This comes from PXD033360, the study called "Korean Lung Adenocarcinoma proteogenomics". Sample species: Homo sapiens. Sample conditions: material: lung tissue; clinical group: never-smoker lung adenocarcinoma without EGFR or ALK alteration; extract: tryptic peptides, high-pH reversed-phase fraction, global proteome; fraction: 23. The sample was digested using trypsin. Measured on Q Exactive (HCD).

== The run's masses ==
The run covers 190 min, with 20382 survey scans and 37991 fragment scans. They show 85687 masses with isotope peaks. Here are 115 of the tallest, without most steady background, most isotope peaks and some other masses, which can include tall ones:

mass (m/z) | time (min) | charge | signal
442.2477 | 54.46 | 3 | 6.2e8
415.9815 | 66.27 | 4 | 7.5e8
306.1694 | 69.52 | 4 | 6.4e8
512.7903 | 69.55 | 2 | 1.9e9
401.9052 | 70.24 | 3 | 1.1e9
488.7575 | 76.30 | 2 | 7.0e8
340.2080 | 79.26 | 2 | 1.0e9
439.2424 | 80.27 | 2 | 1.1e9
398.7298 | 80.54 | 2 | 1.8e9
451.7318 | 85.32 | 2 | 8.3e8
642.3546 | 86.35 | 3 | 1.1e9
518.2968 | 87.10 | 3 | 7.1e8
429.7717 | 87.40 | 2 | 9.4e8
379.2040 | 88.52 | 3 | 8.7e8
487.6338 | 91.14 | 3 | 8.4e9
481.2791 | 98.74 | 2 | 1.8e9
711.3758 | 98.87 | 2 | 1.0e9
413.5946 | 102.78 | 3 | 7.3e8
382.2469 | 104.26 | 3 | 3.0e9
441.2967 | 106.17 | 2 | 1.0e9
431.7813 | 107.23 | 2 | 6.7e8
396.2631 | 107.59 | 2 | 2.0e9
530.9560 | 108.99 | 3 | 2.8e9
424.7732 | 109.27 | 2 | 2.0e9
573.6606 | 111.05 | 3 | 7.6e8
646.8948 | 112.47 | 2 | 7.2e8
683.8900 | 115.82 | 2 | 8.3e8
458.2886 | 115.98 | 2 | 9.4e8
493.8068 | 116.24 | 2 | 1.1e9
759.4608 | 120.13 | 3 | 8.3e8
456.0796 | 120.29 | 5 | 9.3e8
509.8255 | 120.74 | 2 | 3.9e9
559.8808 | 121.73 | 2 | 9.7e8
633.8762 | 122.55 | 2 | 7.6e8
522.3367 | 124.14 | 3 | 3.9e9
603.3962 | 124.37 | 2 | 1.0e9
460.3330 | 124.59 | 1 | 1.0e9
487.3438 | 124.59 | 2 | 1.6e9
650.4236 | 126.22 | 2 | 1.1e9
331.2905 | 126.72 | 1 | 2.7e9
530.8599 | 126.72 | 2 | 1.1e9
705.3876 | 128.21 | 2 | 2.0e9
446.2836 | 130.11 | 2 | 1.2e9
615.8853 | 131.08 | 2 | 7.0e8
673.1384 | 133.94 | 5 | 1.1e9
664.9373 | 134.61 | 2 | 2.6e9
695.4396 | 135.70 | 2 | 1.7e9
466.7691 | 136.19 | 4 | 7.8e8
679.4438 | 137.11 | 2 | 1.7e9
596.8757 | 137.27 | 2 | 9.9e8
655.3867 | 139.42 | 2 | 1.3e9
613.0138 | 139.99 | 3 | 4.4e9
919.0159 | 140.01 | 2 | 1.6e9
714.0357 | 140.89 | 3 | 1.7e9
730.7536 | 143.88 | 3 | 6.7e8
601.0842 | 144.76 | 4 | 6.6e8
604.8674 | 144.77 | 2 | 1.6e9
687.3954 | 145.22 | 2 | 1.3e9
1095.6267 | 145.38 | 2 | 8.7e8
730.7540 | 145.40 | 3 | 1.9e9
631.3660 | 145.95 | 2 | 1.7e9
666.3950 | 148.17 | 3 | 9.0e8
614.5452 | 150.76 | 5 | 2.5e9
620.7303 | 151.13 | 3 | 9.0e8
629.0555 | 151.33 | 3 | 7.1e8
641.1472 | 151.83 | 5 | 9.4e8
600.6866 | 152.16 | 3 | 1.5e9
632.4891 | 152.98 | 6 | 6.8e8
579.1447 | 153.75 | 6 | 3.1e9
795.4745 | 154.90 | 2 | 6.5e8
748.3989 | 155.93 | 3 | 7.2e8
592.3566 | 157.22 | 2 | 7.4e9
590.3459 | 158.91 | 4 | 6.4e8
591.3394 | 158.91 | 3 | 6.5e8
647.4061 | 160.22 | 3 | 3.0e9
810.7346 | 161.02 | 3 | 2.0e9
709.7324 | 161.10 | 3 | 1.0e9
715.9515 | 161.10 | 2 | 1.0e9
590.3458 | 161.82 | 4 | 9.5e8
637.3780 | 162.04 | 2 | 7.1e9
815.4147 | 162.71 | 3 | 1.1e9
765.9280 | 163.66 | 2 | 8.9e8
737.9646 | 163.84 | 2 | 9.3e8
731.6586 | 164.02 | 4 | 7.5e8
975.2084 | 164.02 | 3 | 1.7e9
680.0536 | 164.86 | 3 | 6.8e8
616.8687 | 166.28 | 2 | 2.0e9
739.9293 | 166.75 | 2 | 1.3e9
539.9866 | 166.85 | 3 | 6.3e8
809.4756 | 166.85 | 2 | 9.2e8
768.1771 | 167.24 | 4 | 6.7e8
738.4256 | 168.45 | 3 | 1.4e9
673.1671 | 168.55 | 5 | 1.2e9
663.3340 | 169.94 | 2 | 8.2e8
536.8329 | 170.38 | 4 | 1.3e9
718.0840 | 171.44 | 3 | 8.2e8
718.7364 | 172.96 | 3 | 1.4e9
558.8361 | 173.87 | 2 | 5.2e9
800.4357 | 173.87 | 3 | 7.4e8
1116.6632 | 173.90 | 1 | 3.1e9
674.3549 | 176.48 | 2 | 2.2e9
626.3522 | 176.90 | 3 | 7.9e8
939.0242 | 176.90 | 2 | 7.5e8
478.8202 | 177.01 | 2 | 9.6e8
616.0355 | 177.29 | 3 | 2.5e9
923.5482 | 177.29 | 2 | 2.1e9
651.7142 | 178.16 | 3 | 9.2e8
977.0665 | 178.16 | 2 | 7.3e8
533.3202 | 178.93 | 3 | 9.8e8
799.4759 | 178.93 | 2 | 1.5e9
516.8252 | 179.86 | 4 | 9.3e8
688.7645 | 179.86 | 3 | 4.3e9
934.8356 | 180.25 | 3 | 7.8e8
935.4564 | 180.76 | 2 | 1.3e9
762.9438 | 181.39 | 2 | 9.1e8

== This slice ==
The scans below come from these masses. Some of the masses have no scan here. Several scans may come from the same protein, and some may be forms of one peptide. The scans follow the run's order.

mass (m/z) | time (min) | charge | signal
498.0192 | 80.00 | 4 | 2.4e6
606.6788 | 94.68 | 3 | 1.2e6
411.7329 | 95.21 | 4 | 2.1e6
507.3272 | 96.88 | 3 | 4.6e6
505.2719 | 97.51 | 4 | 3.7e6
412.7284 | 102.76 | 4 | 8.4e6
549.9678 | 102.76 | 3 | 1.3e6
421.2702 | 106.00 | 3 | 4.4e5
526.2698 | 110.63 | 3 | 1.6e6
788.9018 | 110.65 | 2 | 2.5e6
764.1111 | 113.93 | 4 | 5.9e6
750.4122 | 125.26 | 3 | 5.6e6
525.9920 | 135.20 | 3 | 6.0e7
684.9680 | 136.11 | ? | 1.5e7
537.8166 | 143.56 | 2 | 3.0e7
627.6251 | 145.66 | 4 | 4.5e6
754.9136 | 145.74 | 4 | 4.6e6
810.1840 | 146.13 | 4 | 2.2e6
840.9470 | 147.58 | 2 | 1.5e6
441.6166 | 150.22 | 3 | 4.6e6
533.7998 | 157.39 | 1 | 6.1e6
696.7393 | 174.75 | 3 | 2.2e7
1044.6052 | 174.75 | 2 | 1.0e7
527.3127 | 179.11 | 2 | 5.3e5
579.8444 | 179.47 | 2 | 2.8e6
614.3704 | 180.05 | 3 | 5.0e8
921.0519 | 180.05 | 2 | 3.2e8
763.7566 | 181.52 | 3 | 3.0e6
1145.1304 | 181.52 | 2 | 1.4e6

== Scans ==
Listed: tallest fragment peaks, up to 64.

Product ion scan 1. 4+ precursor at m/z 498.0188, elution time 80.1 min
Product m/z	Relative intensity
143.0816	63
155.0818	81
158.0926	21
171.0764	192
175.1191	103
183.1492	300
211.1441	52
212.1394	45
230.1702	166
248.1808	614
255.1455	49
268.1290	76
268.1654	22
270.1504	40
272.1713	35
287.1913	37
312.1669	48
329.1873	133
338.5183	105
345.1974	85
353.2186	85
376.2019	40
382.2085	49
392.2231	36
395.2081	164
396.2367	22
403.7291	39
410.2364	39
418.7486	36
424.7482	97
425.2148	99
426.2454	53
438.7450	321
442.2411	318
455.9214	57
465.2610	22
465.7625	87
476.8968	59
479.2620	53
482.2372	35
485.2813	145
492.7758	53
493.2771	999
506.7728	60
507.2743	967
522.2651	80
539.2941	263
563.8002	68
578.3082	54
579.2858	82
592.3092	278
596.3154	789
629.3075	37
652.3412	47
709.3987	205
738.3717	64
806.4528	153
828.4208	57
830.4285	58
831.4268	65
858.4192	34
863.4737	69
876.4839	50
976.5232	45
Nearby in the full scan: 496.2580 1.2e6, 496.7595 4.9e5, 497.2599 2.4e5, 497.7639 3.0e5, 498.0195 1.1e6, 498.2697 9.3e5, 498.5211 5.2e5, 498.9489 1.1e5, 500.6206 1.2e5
What each peak is: -
Plausible peptides: no reliable match

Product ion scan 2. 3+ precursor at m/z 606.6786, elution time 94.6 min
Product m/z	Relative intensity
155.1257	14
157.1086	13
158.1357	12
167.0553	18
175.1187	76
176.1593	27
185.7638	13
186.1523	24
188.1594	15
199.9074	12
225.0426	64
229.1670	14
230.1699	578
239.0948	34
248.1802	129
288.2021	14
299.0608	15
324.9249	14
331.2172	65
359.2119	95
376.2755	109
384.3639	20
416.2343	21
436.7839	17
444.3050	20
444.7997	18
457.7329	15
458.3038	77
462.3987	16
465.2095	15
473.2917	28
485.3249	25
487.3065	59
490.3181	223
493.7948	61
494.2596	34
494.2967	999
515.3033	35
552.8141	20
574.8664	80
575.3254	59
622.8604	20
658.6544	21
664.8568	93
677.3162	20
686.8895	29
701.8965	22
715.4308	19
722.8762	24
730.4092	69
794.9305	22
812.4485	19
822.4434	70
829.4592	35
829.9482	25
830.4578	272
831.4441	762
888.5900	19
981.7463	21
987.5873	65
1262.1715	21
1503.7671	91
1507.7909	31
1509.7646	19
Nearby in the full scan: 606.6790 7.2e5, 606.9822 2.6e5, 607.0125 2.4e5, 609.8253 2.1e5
What each peak is: 376.2755 = y1, 490.3181 = y2, 831.4441 = y5, 701.8965 = y8²⁺, 730.4092 = y9²⁺, 359.2119 = b1, 416.2343 = b2, 515.3033 = b3, 436.7839 = b4²⁺, 987.5873 = b5, 494.2967 = b5²⁺, 664.8568 = b8²⁺, 473.2917 = y2-NH3, 331.2172 = a1, 487.3065 = a3, 230.1699 = intact tag
Plausible peptides:
1. [TMT6plex]-EGVK[TMT6plex]DPEDNK[TMT6plex] (0.99)
Protein: Intermembrane lipid transfer protein VPS13A (VPS13A, Q96RL7)

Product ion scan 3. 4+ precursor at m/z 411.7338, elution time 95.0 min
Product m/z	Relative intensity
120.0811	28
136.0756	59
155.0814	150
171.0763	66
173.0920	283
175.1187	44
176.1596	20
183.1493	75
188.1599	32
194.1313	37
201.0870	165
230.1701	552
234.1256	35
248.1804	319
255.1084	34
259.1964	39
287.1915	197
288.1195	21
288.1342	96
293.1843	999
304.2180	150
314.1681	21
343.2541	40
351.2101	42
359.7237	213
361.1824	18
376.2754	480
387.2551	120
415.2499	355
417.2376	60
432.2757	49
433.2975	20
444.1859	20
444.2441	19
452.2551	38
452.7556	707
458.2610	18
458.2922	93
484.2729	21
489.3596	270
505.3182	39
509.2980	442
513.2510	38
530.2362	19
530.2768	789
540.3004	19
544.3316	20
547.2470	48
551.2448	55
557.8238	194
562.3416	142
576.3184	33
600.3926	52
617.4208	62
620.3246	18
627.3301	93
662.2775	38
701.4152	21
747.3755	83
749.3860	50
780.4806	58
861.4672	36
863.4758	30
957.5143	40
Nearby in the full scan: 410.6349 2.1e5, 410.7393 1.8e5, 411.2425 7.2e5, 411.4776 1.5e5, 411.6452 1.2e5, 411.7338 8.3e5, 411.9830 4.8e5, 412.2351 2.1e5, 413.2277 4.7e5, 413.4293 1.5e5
What each peak is: 376.2754 = y1, 505.3182 = y2, 562.3416 = y3, 359.7237 = y4²⁺, 417.2376 = y5²⁺, 452.7556 = y6²⁺, 509.2980 = y7²⁺, 557.8238 = y8²⁺, 287.1915 = b1, 415.2499 = b2, 530.2768 = b3, 627.3301 = b4, 544.3316 = y3-H2O, 701.4152 = y4-NH3, 351.2101 = y4-NH3²⁺, 444.2441 = y6-NH3²⁺, 513.2510 = b3-NH3, 259.1964 = a1, 387.2551 = a2, 230.1701 = intact tag
Plausible peptides:
1. [TMT6plex]-GQDPLADRGEK[TMT6plex] (0.99)
Protein: Major vault protein (MVP, Q14764)

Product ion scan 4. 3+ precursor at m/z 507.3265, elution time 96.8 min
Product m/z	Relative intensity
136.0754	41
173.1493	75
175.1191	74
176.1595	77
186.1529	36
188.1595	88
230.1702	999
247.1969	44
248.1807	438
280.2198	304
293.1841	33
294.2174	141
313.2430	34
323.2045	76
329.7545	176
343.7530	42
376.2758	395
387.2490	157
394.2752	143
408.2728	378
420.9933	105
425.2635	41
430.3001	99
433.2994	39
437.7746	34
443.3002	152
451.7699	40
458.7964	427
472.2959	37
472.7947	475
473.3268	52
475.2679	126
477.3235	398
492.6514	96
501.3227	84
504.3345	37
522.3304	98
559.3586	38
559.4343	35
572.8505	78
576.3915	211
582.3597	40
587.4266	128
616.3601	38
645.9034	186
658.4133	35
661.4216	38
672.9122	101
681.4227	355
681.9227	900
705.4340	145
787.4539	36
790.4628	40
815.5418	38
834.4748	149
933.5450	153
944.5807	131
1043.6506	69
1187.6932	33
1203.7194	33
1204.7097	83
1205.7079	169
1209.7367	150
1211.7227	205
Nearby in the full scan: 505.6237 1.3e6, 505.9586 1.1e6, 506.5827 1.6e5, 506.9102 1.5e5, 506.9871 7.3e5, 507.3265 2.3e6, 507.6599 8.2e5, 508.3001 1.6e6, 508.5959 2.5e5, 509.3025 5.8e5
What each peak is: 376.2758 = y1, 477.3235 = y2, 576.3915 = y3, 705.4340 = y4, 834.4748 = y5, 933.5450 = y6, 587.4266 = b1, 294.2174 = b1²⁺, 343.7530 = b2²⁺, 815.5418 = b3, 408.2728 = b3²⁺, 944.5807 = b4, 472.7947 = b4²⁺, 1043.6506 = b5, 522.3304 = b5²⁺, 572.8505 = b6²⁺, 559.4343 = a1, 501.3227 = precursor-H2O³⁺, 230.1702 = intact tag
Plausible peptides:
1. [TMT6plex]-K[TMT6plex]VEEVTK[TMT6plex] (0.99)
Protein: Nuclear pore glycoprotein p62 (NUP62, P37198)

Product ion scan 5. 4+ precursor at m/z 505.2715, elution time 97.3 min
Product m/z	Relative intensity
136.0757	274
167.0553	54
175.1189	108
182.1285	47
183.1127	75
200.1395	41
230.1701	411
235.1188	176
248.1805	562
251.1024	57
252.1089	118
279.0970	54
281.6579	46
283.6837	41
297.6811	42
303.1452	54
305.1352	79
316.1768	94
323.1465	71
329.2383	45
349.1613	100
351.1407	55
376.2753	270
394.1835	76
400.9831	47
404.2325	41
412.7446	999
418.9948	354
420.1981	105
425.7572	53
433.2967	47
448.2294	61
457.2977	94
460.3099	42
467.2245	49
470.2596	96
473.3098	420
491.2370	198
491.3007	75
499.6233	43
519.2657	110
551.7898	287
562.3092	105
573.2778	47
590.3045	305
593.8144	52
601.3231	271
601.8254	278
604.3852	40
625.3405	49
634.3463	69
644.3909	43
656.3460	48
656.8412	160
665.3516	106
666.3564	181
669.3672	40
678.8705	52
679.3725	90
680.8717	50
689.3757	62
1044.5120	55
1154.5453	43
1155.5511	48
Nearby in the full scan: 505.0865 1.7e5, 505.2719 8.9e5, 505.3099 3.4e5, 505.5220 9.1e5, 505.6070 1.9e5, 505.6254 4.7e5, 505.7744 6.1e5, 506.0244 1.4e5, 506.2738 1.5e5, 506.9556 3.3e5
What each peak is: 376.2753 = y1, 412.7446 = y4²⁺, 470.2596 = y5²⁺, 551.7898 = y6²⁺, 601.3231 = y7²⁺, 665.3516 = y8²⁺, 448.2294 = b4, 519.2657 = b5, 590.3045 = b6, 689.3757 = b7, 644.3909 = y3-NH3, 404.2325 = y4-NH3²⁺, 656.3460 = y8-H2O²⁺, 656.8412 = y8-NH3²⁺, 316.1768 = b3-H2O, 573.2778 = b6-NH3, 562.3092 = a6, 235.1188 = internal PH, 251.1024 = internal YD-CO, 252.1089 = internal HN, 279.0970 = internal YD, 323.1465 = internal HNA, 349.1613 = internal PHN, 394.1835 = internal HNAA, 420.1981 = internal PHNA, 491.2370 = internal PHNAA, 136.0757 = Imm-Y, 230.1701 = intact tag, 601.8254 = y7²⁺ iso1
Plausible peptides:
1. VPHNAAVQVYDYREK[TMT6plex] (0.99)
Protein: Major vault protein (MVP, Q14764)

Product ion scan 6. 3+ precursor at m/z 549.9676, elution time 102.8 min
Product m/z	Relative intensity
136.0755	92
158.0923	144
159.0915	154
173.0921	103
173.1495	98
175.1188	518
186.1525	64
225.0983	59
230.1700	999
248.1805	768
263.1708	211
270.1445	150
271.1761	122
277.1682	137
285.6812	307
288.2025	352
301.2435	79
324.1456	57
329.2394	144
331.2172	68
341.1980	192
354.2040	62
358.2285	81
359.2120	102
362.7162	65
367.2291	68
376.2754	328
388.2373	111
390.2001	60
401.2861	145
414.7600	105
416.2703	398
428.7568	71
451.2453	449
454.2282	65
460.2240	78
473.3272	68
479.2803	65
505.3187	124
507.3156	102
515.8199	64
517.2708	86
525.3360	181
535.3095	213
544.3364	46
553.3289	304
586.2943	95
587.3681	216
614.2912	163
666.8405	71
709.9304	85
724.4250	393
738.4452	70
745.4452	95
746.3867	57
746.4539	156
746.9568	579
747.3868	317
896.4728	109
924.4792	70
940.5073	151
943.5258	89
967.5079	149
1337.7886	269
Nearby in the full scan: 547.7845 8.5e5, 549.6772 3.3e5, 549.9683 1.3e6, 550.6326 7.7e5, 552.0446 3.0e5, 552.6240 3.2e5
What each peak is: 175.1188 = y1, 288.2025 = y2, 401.2861 = y3, 587.3681 = y4, 724.4250 = y5, 362.7162 = y5²⁺, 896.4728 = y7, 967.5079 = y8, 329.2394 = b1, 416.2703 = b2, 553.3289 = b3, 277.1682 = b3²⁺, 341.1980 = b4²⁺, 924.4792 = b7, 158.0923 = y1-NH3, 271.1761 = y2-NH3, 354.2040 = y5-NH3²⁺, 454.2282 = b7-NH3²⁺, 301.2435 = a1, 525.3360 = a3, 159.0915 = Imm-W, 230.1700 = intact tag
Plausible peptides:
1. [TMT6plex]-VSHQAGDHWLIR (0.99)
Protein: Major vault protein (MVP, Q14764)

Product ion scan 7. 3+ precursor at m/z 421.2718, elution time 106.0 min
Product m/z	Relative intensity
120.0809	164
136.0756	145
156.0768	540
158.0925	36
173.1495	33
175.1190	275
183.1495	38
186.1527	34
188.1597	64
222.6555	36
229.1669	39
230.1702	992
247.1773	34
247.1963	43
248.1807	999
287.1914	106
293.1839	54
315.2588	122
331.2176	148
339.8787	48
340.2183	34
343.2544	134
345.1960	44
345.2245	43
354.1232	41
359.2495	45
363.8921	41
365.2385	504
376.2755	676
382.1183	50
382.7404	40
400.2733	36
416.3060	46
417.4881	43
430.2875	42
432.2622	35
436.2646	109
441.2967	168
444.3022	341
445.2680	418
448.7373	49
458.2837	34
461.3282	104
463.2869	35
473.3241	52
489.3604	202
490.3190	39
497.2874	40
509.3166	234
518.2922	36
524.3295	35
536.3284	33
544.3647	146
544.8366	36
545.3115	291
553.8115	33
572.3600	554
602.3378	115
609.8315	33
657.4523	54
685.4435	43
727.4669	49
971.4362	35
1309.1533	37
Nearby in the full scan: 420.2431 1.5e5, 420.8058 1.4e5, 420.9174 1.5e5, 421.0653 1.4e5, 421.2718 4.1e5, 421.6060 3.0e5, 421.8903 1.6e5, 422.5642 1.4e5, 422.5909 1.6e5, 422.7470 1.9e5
What each peak is: -
Plausible peptides: no reliable match

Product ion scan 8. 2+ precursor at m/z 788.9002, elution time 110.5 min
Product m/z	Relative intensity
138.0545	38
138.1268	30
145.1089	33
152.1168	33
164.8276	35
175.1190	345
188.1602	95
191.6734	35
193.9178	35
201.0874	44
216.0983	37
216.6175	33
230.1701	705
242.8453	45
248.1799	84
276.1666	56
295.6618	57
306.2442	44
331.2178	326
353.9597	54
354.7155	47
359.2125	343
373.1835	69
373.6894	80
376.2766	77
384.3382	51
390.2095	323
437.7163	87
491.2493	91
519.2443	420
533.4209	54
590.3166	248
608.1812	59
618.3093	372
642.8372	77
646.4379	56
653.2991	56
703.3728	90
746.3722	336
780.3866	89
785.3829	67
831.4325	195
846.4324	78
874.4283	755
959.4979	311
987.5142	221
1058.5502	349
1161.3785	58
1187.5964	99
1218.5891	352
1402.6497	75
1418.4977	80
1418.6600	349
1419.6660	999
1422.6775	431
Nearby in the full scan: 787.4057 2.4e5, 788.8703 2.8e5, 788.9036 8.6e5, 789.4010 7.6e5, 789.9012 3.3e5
What each peak is: 175.1190 = y1, 276.1666 = y2, 390.2095 = y3, 703.3728 = y6, 831.4325 = y7, 959.4979 = y8, 1218.5891 = y10, 359.2125 = b1, 519.2443 = b2, 618.3093 = b3, 746.3722 = b4, 874.4283 = b5, 987.5142 = b6, 1058.5502 = b7, 1187.5964 = b8, 373.1835 = y3-NH3, 331.2178 = a1, 491.2493 = a2, 590.3166 = a3, 846.4324 = a5, 780.3866 = precursor-NH3²⁺, 201.0874 = internal AE, 216.0983 = internal NT, 230.1701 = intact tag
Plausible peptides:
1. [TMT6plex]-EC[Carbamidomethyl]VQQLAENTR (0.99)
Protein: Serine palmitoyltransferase 2 (SPTLC2, O15270)

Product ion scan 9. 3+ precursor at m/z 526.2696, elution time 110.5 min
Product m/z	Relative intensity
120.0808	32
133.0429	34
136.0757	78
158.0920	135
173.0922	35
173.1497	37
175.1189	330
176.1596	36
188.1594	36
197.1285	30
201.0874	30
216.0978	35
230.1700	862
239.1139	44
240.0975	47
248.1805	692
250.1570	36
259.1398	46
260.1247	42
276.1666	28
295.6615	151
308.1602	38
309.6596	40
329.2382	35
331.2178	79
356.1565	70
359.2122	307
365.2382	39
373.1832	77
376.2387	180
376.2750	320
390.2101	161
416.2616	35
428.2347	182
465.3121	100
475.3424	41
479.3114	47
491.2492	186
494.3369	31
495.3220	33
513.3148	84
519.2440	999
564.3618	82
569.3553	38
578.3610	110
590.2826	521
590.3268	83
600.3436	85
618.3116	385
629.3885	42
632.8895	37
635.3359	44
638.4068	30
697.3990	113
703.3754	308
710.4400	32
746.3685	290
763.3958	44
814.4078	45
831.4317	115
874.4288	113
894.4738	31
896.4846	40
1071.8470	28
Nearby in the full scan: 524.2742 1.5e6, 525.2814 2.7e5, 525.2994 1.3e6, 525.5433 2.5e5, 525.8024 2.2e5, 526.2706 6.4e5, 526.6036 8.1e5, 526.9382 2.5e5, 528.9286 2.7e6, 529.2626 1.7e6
Same neutral mass as scan 8, at another charge and at about the same time. Recurring here: scan 8's b3, b4, b5, y1, y2, y3, y6 and y7.
What each peak is: 175.1189 = y1, 276.1666 = y2, 390.2101 = y3, 703.3754 = y6, 831.4317 = y7, 359.2122 = b1, 519.2440 = b2, 618.3116 = b3, 746.3685 = b4, 874.4288 = b5, 158.0920 = y1-NH3, 259.1398 = y2-NH3, 373.1832 = y3-NH3, 814.4078 = y7-NH3, 331.2178 = a1, 491.2492 = a2, 173.0922 = internal AE-CO, 201.0874 = internal AE, 216.0978 = internal NT, 133.0429 = Imm-C(cam), 230.1700 = intact tag
Plausible peptides:
1. [TMT6plex]-EC[Carbamidomethyl]VQQLAENTR (0.99)
Protein: Serine palmitoyltransferase 2 (SPTLC2, O15270)

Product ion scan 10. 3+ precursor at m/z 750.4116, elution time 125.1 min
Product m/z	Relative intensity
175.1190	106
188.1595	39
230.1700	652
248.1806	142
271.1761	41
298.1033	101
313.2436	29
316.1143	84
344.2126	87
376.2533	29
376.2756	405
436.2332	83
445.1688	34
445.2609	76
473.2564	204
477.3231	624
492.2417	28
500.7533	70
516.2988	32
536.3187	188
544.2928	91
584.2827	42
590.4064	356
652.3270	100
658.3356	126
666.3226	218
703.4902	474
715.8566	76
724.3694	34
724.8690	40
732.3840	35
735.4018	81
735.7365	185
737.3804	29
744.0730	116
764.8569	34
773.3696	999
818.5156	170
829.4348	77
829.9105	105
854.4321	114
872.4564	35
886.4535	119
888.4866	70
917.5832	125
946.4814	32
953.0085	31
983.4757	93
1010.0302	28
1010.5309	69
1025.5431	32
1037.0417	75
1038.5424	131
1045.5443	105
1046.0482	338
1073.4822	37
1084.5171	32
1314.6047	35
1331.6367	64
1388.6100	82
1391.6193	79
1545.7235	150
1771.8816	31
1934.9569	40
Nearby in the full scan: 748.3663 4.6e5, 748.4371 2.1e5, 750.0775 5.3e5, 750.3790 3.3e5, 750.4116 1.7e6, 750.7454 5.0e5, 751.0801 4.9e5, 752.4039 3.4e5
What each peak is: 376.2756 = y1, 477.3231 = y2, 590.4064 = y3, 703.4902 = y4, 818.5156 = y5, 917.5832 = y6, 888.4866 = y14²⁺, 953.0085 = y15²⁺, 344.2126 = b1, 473.2564 = b2, 544.2928 = b3, 658.3356 = b4, 436.2332 = b6²⁺, 500.7533 = b7²⁺, 1331.6367 = b10, 666.3226 = b10²⁺, 715.8566 = b11²⁺, 1545.7235 = b12, 773.3696 = b12²⁺, 829.9105 = b13²⁺, 886.4535 = b14²⁺, 854.4321 = b6-NH3, 983.4757 = b7-NH3, 492.2417 = b7-NH3²⁺, 1084.5171 = b8-NH3, 1314.6047 = b10-NH3, 764.8569 = b12-NH3²⁺, 445.2609 = a2, 516.2988 = a3, 744.0730 = precursor-H2O³⁺, 230.1700 = intact tag
Plausible peptides:
1. [TMT6plex]-NEANGRETTEVDLLTK[TMT6plex] selected as M+1 (0.99)
Protein: ATP-binding cassette sub-family F member 2 (ABCF2, Q9UG63)

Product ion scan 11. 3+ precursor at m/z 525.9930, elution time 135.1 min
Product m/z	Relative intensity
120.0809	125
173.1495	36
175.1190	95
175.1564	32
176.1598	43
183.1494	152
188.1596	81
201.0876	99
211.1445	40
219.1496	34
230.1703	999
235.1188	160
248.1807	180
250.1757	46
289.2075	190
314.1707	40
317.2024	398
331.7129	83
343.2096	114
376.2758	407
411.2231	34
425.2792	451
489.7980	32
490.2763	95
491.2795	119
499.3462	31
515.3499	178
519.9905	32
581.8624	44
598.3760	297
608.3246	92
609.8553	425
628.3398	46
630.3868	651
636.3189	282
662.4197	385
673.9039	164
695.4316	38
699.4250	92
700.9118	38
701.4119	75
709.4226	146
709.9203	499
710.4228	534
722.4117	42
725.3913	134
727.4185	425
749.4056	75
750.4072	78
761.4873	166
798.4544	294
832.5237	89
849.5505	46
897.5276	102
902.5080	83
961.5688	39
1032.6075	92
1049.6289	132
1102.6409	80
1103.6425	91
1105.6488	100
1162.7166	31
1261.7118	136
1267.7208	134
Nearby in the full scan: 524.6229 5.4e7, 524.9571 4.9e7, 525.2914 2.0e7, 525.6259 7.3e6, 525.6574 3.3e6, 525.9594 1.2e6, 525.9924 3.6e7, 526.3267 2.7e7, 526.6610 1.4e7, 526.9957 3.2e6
What each peak is: 376.2758 = y1, 849.5505 = y5, 425.2792 = y5²⁺, 489.7980 = y6²⁺, 1049.6289 = y7, 1162.7166 = y8, 581.8624 = y8²⁺, 630.3868 = y9²⁺, 317.2024 = b1, 598.3760 = b4, 727.4185 = b5, 798.4544 = b6, 897.5276 = b7, 515.3499 = y2-NH3, 662.4197 = y3-NH3, 331.7129 = y3-NH3²⁺, 761.4873 = y4-NH3, 832.5237 = y5-NH3, 961.5688 = y6-NH3, 1032.6075 = y7-NH3, 289.2075 = a1, 499.3462 = a3, 699.4250 = a5, 519.9905 = precursor-H2O³⁺, 183.1494 = internal PI-CO, 201.0876 = internal AE, 211.1445 = internal PI, 314.1707 = internal IAE, 411.2231 = internal PIAE, 120.0809 = Imm-F, 230.1703 = intact tag
Plausible peptides:
1. [TMT6plex]-SPIAEAVFRK[TMT6plex] (0.99)
Protein: Low molecular weight phosphotyrosine protein phosphatase (ACP1, P24666)

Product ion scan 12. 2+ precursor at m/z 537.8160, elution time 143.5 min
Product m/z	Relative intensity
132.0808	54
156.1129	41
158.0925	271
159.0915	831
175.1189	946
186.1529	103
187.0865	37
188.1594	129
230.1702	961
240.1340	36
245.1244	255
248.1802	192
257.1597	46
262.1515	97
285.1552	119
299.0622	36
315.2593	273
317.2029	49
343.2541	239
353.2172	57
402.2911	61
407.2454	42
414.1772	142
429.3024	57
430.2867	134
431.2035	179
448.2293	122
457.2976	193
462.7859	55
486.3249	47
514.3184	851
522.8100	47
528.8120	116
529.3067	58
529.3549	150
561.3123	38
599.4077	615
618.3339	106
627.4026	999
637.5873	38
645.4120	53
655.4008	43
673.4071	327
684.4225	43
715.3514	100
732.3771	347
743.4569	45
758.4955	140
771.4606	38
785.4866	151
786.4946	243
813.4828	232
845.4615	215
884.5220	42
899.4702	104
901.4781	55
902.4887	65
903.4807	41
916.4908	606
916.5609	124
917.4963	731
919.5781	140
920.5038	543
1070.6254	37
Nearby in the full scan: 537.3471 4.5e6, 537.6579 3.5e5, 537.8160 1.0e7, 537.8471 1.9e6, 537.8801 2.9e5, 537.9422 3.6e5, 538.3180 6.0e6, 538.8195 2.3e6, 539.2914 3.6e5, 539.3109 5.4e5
What each peak is: 175.1189 = y1, 262.1515 = y2, 448.2293 = y3, 561.3123 = y4, 618.3339 = y5, 732.3771 = y6, 343.2541 = b1, 457.2976 = b2, 514.3184 = b3, 627.4026 = b4, 813.4828 = b5, 158.0925 = y1-NH3, 245.1244 = y2-NH3, 431.2035 = y3-NH3, 715.3514 = y6-NH3, 315.2593 = a1, 429.3024 = a2, 486.3249 = a3, 599.4077 = a4, 785.4866 = a5, 528.8120 = precursor-H2O²⁺, 529.3067 = precursor-NH3²⁺, 285.1552 = internal NGL, 159.0915 = Imm-W, 230.1702 = intact tag
Plausible peptides:
1. [TMT6plex]-LNGLWSR (0.99)
Protein: Torsin-1A-interacting protein 1 (TOR1AIP1, Q5JTV8)

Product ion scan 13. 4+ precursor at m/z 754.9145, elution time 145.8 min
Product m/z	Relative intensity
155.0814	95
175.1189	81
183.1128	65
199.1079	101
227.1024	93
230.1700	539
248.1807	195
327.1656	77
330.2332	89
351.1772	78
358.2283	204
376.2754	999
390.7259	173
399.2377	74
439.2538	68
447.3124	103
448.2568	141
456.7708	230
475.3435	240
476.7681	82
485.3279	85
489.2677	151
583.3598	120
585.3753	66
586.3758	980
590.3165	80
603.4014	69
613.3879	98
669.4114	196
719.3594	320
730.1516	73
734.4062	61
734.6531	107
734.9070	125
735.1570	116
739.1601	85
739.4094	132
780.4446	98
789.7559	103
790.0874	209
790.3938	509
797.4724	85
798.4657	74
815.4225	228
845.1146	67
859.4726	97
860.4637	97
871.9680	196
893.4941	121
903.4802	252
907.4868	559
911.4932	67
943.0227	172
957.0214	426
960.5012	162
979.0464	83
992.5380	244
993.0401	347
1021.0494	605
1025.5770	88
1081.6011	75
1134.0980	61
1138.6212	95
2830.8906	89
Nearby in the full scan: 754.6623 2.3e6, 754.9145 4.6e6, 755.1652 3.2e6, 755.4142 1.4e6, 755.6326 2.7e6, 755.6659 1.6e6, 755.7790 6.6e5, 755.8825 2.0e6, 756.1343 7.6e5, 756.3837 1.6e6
What each peak is: 376.2754 = y1, 475.3435 = y2, 603.4014 = y3, 358.2283 = b1, 489.2677 = b2, 590.3165 = b3, 719.3594 = b4, 790.3938 = b5, 903.4802 = b6, 960.5012 = b7, 815.4225 = b13²⁺, 871.9680 = b14²⁺, 907.4868 = b15²⁺, 957.0214 = b16²⁺, 992.5380 = b17²⁺, 1021.0494 = b18²⁺, 1134.0980 = b20²⁺, 586.3758 = y3-NH3, 330.2332 = a1, 155.0814 = internal GP, 199.1079 = internal PE-CO, 227.1024 = internal PE, 230.1700 = intact tag, 993.0401 = b17²⁺ iso1
Plausible peptides:
1. [TMT6plex]-QMTEAIGPSTIRDLAVAGPEM[Oxidation]QVK[TMT6plex] (0.90)
Protein: Major vault protein (MVP, Q14764)

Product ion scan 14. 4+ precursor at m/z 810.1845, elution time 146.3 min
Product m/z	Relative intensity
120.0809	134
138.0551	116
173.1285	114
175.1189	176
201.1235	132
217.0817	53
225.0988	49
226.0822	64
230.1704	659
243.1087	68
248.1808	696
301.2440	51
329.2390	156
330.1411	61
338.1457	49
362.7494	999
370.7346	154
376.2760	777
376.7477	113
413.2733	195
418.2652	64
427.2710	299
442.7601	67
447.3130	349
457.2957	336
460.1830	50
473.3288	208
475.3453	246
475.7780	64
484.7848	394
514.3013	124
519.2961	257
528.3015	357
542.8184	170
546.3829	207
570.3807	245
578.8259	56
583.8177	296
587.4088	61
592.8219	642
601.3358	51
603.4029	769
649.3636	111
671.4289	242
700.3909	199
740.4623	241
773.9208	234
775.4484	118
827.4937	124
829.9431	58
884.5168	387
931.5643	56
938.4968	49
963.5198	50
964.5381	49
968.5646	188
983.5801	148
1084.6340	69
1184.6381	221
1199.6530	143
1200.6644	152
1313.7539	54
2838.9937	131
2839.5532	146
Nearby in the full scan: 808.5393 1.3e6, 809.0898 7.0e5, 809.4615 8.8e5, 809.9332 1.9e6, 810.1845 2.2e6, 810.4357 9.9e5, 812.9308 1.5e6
What each peak is: 376.2760 = y1, 475.3453 = y2, 546.3829 = y3, 603.4029 = y4, 740.4623 = y5, 370.7346 = y5²⁺, 827.4937 = y6, 884.5168 = y7, 442.7601 = y7²⁺, 983.5801 = y8, 1084.6340 = y9, 542.8184 = y9²⁺, 1199.6530 = y10, 700.3909 = y12²⁺, 773.9208 = y13²⁺, 938.4968 = y16²⁺, 329.2390 = b1, 457.2957 = b2, 570.3807 = b3, 968.5646 = b7-CH4SO, 1184.6381 = b9-CH4SO, 301.2440 = a1, 330.1411 = internal SNQ, 120.0809 = Imm-F, 230.1704 = intact tag, 1200.6644 = y10 iso1
Plausible peptides:
1. [TMT6plex]-VQLM[Oxidation]VTDSELSNQFSIDTVGSHGAVK[TMT6plex] selected as M+1 (0.90)
Protein: Intermembrane lipid transfer protein VPS13A (VPS13A, Q96RL7)

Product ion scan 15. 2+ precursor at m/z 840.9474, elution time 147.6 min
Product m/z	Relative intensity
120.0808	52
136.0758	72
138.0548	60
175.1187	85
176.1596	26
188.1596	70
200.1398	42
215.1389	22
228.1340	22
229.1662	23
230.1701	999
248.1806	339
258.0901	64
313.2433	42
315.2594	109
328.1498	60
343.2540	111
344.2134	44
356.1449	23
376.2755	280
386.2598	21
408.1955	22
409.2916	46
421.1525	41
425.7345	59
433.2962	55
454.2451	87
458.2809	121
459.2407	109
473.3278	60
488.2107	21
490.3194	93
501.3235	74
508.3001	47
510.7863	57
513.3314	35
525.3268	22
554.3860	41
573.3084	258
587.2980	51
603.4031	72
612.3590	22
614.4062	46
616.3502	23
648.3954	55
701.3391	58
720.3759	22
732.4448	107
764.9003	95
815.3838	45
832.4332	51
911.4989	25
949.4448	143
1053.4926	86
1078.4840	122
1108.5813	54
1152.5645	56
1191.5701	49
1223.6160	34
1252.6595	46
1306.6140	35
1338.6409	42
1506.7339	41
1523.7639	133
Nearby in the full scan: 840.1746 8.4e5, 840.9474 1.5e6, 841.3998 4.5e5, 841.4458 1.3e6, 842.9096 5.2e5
What each peak is: 376.2755 = y1, 490.3194 = y2, 603.4031 = y3, 732.4448 = y4, 1108.5813 = y7, 1223.6160 = y8, 1338.6409 = y9, 343.2540 = b1, 458.2809 = b2, 573.3084 = b3, 720.3759 = b4, 949.4448 = b6, 1078.4840 = b7, 1191.5701 = b8, 315.2594 = a1, 832.4332 = precursor-NH3²⁺, 120.0808 = Imm-F, 230.1701 = intact tag
Plausible peptides:
1. [TMT6plex]-IDDFNDELNK[TMT6plex] (0.99)
Protein: NACHT, LRR and PYD domains-containing protein 2 (NLRP2, Q9NX02)

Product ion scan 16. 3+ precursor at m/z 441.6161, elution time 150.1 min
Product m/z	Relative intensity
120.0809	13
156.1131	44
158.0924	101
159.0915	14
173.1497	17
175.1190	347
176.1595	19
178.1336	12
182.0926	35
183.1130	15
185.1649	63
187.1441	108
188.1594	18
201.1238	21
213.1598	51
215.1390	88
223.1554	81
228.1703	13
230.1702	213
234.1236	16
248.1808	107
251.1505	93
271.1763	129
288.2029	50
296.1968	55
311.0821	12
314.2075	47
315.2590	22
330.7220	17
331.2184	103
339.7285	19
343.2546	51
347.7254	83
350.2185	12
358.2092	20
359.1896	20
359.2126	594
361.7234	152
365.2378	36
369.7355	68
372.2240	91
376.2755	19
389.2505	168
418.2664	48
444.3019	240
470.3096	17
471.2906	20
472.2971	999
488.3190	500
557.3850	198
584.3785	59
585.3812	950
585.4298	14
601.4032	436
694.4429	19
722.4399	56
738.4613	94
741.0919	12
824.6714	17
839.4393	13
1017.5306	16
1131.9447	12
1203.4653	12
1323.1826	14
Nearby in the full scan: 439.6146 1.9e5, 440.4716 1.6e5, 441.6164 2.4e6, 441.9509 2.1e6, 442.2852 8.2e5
What each peak is: 175.1190 = y1, 288.2029 = y2, 389.2505 = y3, 488.3190 = y4, 601.4032 = y5, 738.4613 = y6, 369.7355 = y6²⁺, 359.2126 = b1, 472.2971 = b2, 585.3812 = b3, 722.4399 = b4, 361.7234 = b4²⁺, 418.2664 = b5²⁺, 158.0924 = y1-NH3, 271.1763 = y2-NH3, 372.2240 = y3-NH3, 470.3096 = y4-H2O, 471.2906 = y4-NH3, 584.3785 = y5-NH3, 331.2184 = a1, 444.3019 = a2, 557.3850 = a3, 694.4429 = a4, 183.1130 = internal VT-H2O, 185.1649 = internal LV-CO, 187.1441 = internal TL-CO, 201.1238 = internal VT, 213.1598 = internal LV, 215.1390 = internal TL, 223.1554 = internal LH-CO, 251.1505 = internal LH, 296.1968 = internal LVT-H2O, 314.2075 = internal LVT, 350.2185 = internal HLV, 230.1702 = intact tag
Plausible peptides:
1. [TMT6plex]-ELLHLVTLR (0.99)
Protein: Calpain-13 (CAPN13, Q6MZZ7)

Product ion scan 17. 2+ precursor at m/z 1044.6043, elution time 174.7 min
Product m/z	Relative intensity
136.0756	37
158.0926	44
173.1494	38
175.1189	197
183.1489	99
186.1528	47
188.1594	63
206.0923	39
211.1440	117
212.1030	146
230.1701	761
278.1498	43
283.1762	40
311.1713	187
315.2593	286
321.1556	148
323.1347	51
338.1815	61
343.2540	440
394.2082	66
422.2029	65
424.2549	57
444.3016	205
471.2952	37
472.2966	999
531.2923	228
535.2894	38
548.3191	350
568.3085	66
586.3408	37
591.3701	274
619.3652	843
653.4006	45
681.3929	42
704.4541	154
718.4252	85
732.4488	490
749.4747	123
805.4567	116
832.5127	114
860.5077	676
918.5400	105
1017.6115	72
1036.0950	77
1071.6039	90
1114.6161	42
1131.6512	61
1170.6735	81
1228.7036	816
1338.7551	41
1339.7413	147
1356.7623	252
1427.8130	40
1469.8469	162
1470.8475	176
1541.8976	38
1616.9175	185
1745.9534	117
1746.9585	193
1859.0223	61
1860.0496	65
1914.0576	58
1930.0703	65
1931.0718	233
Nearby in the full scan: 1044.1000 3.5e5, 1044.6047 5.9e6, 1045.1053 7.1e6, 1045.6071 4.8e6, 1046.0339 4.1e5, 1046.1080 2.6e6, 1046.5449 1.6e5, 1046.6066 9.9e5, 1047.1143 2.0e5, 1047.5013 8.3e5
What each peak is: 175.1189 = y1, 338.1815 = y2, 548.3191 = y4, 718.4252 = y6, 805.4567 = y7, 918.5400 = y8, 1017.6115 = y9, 1131.6512 = y10, 1228.7036 = y11, 1356.7623 = y12, 1469.8469 = y13, 1616.9175 = y14, 1745.9534 = y15, 343.2540 = b1, 472.2966 = b2, 619.3652 = b3, 732.4488 = b4, 860.5077 = b5, 1071.6039 = b7, 1170.6735 = b8, 1427.8130 = b11, 158.0926 = y1-NH3, 321.1556 = y2-NH3, 531.2923 = y4-NH3, 1114.6161 = y10-NH3, 1338.7551 = y12-H2O, 1339.7413 = y12-NH3, 315.2593 = a1, 444.3016 = a2, 591.3701 = a3, 704.4541 = a4, 832.5127 = a5, 1036.0950 = precursor-NH3²⁺, 183.1489 = internal IP-CO, 211.1440 = internal IP, 212.1030 = internal PN, 311.1713 = internal PNV, 424.2549 = internal PNVI, 568.3085 = internal PNVISG, 136.0756 = Imm-Y, 230.1701 = intact tag, 1470.8475 = y13 iso1, 1746.9585 = y15 iso1
Plausible peptides:
1. [TMT6plex]-LEFIQPNVISGIPIYR (0.99)
Protein: 2-oxoisovalerate dehydrogenase subunit alpha, mitochondrial (BCKDHA, P12694)

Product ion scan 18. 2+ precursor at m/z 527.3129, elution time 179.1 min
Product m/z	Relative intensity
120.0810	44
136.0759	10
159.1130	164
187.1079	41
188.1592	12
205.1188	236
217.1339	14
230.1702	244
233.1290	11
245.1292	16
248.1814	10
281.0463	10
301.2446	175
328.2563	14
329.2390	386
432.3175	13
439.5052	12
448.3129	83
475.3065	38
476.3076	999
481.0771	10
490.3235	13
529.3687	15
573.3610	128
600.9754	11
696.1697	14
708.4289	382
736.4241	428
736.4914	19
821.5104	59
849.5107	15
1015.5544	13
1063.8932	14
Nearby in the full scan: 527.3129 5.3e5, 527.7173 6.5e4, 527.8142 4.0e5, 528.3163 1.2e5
What each peak is: 205.1188 = y2, 329.2390 = b1, 476.3076 = b2, 573.3610 = b3, 736.4241 = b4, 849.5107 = b5, 187.1079 = y2-H2O, 301.2446 = a1, 448.3129 = a2, 708.4289 = a4, 821.5104 = a5, 217.1339 = internal FP-CO, 245.1292 = internal FP, 120.0810 = Imm-F, 136.0759 = Imm-Y, 230.1702 = intact tag
Plausible peptides:
1. [TMT6plex]-VFPYISV (0.95)
Protein: Vesicular integral-membrane protein VIP36 (LMAN2, Q12907)

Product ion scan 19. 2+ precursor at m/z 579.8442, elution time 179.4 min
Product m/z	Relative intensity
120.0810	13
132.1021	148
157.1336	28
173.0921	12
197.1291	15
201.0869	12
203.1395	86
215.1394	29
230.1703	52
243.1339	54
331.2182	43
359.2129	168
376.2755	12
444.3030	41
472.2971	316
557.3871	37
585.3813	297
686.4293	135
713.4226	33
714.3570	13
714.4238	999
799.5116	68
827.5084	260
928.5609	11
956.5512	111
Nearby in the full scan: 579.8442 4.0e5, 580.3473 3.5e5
What each peak is: 132.1021 = y1, 203.1395 = y2, 359.2129 = b1, 472.2971 = b2, 585.3813 = b3, 714.4238 = b4, 827.5084 = b5, 956.5512 = b6, 331.2182 = a1, 444.3030 = a2, 557.3871 = a3, 686.4293 = a4, 799.5116 = a5, 928.5609 = a6, 173.0921 = internal EA-CO, 201.0869 = internal EA, 215.1394 = internal LE-CO, 243.1339 = internal LE, 230.1703 = intact tag
Plausible peptides:
1. [TMT6plex]-ELLELEAL (0.99)
Protein: Major vault protein (MVP, Q14764)

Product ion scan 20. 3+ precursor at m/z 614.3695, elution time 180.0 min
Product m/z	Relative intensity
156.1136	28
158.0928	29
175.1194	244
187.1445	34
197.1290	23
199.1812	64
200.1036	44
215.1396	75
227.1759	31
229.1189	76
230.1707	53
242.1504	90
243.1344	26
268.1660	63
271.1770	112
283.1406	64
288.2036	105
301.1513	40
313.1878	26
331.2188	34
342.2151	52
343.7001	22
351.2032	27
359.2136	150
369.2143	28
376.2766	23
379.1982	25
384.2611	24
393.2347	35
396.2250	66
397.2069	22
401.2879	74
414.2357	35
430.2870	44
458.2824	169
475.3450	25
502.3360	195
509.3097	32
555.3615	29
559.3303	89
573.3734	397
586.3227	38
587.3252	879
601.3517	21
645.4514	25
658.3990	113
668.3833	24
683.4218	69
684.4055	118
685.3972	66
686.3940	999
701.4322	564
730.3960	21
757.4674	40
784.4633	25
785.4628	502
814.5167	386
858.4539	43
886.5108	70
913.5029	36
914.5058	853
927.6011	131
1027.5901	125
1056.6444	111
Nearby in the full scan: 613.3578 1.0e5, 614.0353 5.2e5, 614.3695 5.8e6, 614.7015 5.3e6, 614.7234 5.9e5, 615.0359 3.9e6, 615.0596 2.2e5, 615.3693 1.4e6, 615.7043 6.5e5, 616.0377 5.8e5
What each peak is: 175.1194 = y1, 288.2036 = y2, 401.2879 = y3, 502.3360 = y4, 573.3734 = y5, 701.4322 = y6, 814.5167 = y7, 927.6011 = y8, 1056.6444 = y9, 359.2136 = b1, 458.2824 = b2, 587.3252 = b3, 686.3940 = b4, 785.4628 = b5, 914.5058 = b6, 1027.5901 = b7, 158.0928 = y1-NH3, 271.1770 = y2-NH3, 384.2611 = y3-NH3, 555.3615 = y5-H2O, 683.4218 = y6-H2O, 684.4055 = y6-NH3, 342.2151 = y6-H2O²⁺, 668.3833 = b4-H2O, 331.2188 = a1, 430.2870 = a2, 559.3303 = a3, 658.3990 = a4, 757.4674 = a5, 886.5108 = a6, 187.1445 = internal TI-CO, 197.1290 = internal TI-H2O, 199.1812 = internal II-CO, 200.1036 = internal QA, 215.1396 = internal TI, 227.1759 = internal II, 229.1189 = internal VE, 242.1504 = internal IQ, 243.1344 = internal EI, 283.1406 = internal QAT-H2O, 301.1513 = internal QAT, 313.1878 = internal IQA, 414.2357 = internal IQAT, 230.1707 = intact tag
Plausible peptides:
1. [TMT6plex]-EVEVVEIIQATIIR (0.99)
Protein: Major vault protein (MVP, Q14764)

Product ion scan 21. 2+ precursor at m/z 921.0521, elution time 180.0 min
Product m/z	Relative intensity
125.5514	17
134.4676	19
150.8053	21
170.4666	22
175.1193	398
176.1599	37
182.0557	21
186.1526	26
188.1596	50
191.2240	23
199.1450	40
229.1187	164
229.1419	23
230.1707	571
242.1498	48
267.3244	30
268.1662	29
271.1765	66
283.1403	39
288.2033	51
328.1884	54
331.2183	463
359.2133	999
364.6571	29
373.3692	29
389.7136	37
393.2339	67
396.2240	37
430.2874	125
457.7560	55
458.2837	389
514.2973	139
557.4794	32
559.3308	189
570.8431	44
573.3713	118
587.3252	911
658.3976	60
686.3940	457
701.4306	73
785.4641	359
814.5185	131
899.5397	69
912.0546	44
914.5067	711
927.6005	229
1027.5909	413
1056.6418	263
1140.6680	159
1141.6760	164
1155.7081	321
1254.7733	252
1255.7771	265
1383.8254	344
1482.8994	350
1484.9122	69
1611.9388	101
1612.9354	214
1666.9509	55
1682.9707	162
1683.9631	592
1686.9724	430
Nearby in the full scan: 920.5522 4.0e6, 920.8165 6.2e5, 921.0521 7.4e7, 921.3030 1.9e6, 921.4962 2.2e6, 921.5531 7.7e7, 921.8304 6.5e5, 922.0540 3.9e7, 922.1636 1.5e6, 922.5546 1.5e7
Same neutral mass as scan 20, in a different charge state and at about the same time. The peaks in common include scan 20's b7, y1, y2, y5, y6, y7, y8 and y9.
What each peak is: 175.1193 = y1, 288.2033 = y2, 573.3713 = y5, 701.4306 = y6, 814.5185 = y7, 927.6005 = y8, 1056.6418 = y9, 1155.7081 = y10, 1254.7733 = y11, 1383.8254 = y12, 1482.8994 = y13, 359.2133 = b1, 458.2837 = b2, 587.3252 = b3, 686.3940 = b4, 785.4641 = b5, 914.5067 = b6, 1027.5909 = b7, 1140.6680 = b8, 271.1765 = y2-NH3, 331.2183 = a1, 430.2874 = a2, 559.3308 = a3, 658.3976 = a4, 912.0546 = precursor-H2O²⁺, 199.1450 = internal VV, 229.1187 = internal VE, 242.1498 = internal IQ, 328.1884 = internal VEV, 230.1707 = intact tag, 1141.6760 = b8 iso1, 1255.7771 = y11 iso1
Plausible peptides:
1. [TMT6plex]-EVEVVEIIQATIIR (0.99)
Protein: Major vault protein (MVP, Q14764)

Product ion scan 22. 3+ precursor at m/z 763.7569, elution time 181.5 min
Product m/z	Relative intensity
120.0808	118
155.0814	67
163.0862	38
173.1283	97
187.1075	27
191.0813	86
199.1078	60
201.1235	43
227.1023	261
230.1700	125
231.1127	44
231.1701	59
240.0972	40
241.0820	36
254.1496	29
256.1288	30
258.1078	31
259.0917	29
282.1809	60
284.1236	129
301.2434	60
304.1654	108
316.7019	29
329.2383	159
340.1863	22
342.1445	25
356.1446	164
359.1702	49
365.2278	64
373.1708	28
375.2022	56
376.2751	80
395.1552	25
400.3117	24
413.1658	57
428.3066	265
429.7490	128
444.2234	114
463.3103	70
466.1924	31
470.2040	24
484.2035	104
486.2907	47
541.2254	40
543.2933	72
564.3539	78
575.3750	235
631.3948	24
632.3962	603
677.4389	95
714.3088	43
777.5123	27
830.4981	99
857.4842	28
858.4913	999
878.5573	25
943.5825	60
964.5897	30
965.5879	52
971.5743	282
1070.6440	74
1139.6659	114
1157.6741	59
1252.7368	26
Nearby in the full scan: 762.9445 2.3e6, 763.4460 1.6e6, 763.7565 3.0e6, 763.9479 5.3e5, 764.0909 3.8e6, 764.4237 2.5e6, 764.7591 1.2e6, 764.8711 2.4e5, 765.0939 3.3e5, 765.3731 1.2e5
What each peak is: 231.1701 = y2, 329.2383 = b1, 428.3066 = b2, 575.3750 = b3, 632.3962 = b4, 858.4913 = b6, 971.5743 = b7, 1070.6440 = b8, 1157.6741 = b9, 1139.6659 = b9-H2O, 301.2434 = a1, 400.3117 = a2, 830.4981 = a6, 943.5825 = a7, 155.0814 = internal GP, 173.1283 = internal SL-CO, 187.1075 = internal VS, 199.1078 = internal PE-CO, 201.1235 = internal SL, 227.1023 = internal PE, 240.0972 = internal EQ-H2O, 241.0820 = internal EE-H2O, 258.1078 = internal EQ, 259.0917 = internal EE, 284.1236 = internal GPE, 304.1654 = internal VFG, 340.1863 = internal PEL, 356.1446 = internal PEE, 413.1658 = internal GPEE, 484.2035 = internal PEEQ, 120.0808 = Imm-F, 230.1700 = intact tag
Plausible peptides:
1. [TMT6plex]-VVFGPELVSLGPEEQFTVL (0.99)
Protein: Major vault protein (MVP, Q14764)

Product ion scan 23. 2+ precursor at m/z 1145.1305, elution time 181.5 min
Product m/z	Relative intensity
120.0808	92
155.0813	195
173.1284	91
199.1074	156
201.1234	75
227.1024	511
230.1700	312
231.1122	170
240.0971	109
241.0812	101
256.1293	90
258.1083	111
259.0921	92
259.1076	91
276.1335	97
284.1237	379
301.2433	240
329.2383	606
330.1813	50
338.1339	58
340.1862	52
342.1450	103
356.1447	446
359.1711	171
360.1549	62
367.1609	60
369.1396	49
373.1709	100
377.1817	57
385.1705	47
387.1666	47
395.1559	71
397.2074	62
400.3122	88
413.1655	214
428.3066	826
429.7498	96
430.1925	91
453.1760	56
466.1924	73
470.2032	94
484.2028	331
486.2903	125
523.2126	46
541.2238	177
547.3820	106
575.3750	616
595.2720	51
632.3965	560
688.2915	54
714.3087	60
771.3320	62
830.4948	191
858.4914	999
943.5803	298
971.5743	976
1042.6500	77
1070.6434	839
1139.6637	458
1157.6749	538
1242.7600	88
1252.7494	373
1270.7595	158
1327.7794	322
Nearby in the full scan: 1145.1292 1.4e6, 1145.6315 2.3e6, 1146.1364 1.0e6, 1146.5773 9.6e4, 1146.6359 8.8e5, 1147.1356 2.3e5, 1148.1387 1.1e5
The same neutral mass as scan 22, at another charge and at about the same time. Recurring here: that scan's b1, b2, b3, b4, b6, b7, b8 and b9.
What each peak is: 329.2383 = b1, 428.3066 = b2, 575.3750 = b3, 632.3965 = b4, 858.4914 = b6, 971.5743 = b7, 1070.6434 = b8, 1157.6749 = b9, 1270.7595 = b10, 1327.7794 = b11, 1139.6637 = b9-H2O, 1252.7494 = b10-H2O, 301.2433 = a1, 400.3122 = a2, 547.3820 = a3, 830.4948 = a6, 943.5803 = a7, 1042.6500 = a8, 1242.7600 = a10, 155.0813 = internal GP, 173.1284 = internal SL-CO, 199.1074 = internal PE-CO, 201.1234 = internal SL, 227.1024 = internal PE, 240.0971 = internal EQ-H2O, 241.0812 = internal EE-H2O, 258.1083 = internal EQ, 259.0921 = internal EE, 276.1335 = internal QF, 284.1237 = internal GPE, 338.1339 = internal PEE-H2O, 340.1862 = internal PEL, 356.1447 = internal PEE, 359.1711 = internal QFT-H2O, 377.1817 = internal QFT, 397.2074 = internal GPEL, 413.1655 = internal GPEE, 484.2028 = internal PEEQ, 120.0808 = Imm-F, 230.1700 = intact tag
Plausible peptides:
1. [TMT6plex]-VVFGPELVSLGPEEQFTVL (0.99)
Protein: Major vault protein (MVP, Q14764)

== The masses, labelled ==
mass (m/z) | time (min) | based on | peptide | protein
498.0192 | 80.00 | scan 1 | no label | -
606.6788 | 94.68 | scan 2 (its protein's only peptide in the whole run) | [TMT6plex]-EGVK[TMT6plex]DPEDNK[TMT6plex] | VPS13A (rests on one peptide)
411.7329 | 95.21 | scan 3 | [TMT6plex]-GQDPLADRGEK[TMT6plex] | MVP
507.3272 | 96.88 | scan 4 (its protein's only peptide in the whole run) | [TMT6plex]-K[TMT6plex]VEEVTK[TMT6plex] | NUP62 (rests on one peptide)
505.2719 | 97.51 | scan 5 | VPHNAAVQVYDYREK[TMT6plex] | MVP
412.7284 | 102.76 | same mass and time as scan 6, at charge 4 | [TMT6plex]-VSHQAGDHWLIR | MVP
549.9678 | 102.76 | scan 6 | [TMT6plex]-VSHQAGDHWLIR | MVP
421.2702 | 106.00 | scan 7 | no label | -
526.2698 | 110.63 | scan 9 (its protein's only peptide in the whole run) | [TMT6plex]-EC[Carbamidomethyl]VQQLAENTR | SPTLC2 (rests on one peptide)
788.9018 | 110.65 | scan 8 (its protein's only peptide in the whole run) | [TMT6plex]-EC[Carbamidomethyl]VQQLAENTR | SPTLC2 (rests on one peptide)
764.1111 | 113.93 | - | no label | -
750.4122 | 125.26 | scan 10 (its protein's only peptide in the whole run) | [TMT6plex]-NEANGRETTEVDLLTK[TMT6plex] selected as M+1 | ABCF2 (rests on one peptide)
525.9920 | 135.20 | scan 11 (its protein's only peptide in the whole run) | [TMT6plex]-SPIAEAVFRK[TMT6plex] | ACP1 (rests on one peptide)
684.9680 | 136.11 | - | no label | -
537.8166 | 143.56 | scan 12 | [TMT6plex]-LNGLWSR | TOR1AIP1
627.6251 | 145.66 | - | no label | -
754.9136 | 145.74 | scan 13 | [TMT6plex]-QMTEAIGPSTIRDLAVAGPEM[Oxidation]QVK[TMT6plex] | MVP
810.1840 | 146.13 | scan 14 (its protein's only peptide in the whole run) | [TMT6plex]-VQLM[Oxidation]VTDSELSNQFSIDTVGSHGAVK[TMT6plex] selected as M+1 | VPS13A (rests on one peptide)
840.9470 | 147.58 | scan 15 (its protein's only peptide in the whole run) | [TMT6plex]-IDDFNDELNK[TMT6plex] | NLRP2 (rests on one peptide)
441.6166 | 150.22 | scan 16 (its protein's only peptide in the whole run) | [TMT6plex]-ELLHLVTLR | CAPN13 (rests on one peptide)
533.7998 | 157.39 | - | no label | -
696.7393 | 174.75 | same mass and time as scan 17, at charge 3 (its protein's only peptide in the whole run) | [TMT6plex]-LEFIQPNVISGIPIYR | BCKDHA (rests on one peptide)
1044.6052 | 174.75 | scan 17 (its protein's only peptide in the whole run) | [TMT6plex]-LEFIQPNVISGIPIYR | BCKDHA (rests on one peptide)
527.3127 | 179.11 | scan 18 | [TMT6plex]-VFPYISV | LMAN2
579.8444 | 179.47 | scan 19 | [TMT6plex]-ELLELEAL | MVP
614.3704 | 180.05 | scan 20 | [TMT6plex]-EVEVVEIIQATIIR | MVP
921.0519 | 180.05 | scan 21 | [TMT6plex]-EVEVVEIIQATIIR | MVP
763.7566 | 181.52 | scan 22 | [TMT6plex]-VVFGPELVSLGPEEQFTVL | MVP
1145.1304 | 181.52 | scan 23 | [TMT6plex]-VVFGPELVSLGPEEQFTVL | MVP

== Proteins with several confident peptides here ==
- Scans 2 and 14: 2 peptides of Intermembrane lipid transfer protein VPS13A (VPS13A, Q96RL7). These scans cover residues 419-428 and 2259-2284 of its 3174 residues.
- Scans 3, 5, 6, 13, 19, 20, 21, 22 and 23: 7 peptides of Major vault protein (MVP, Q14764). These scans cover residues 156-169, 349-360, 430-440, 462-476, 480-498, 705-712 and 797-820 of its 893 residues.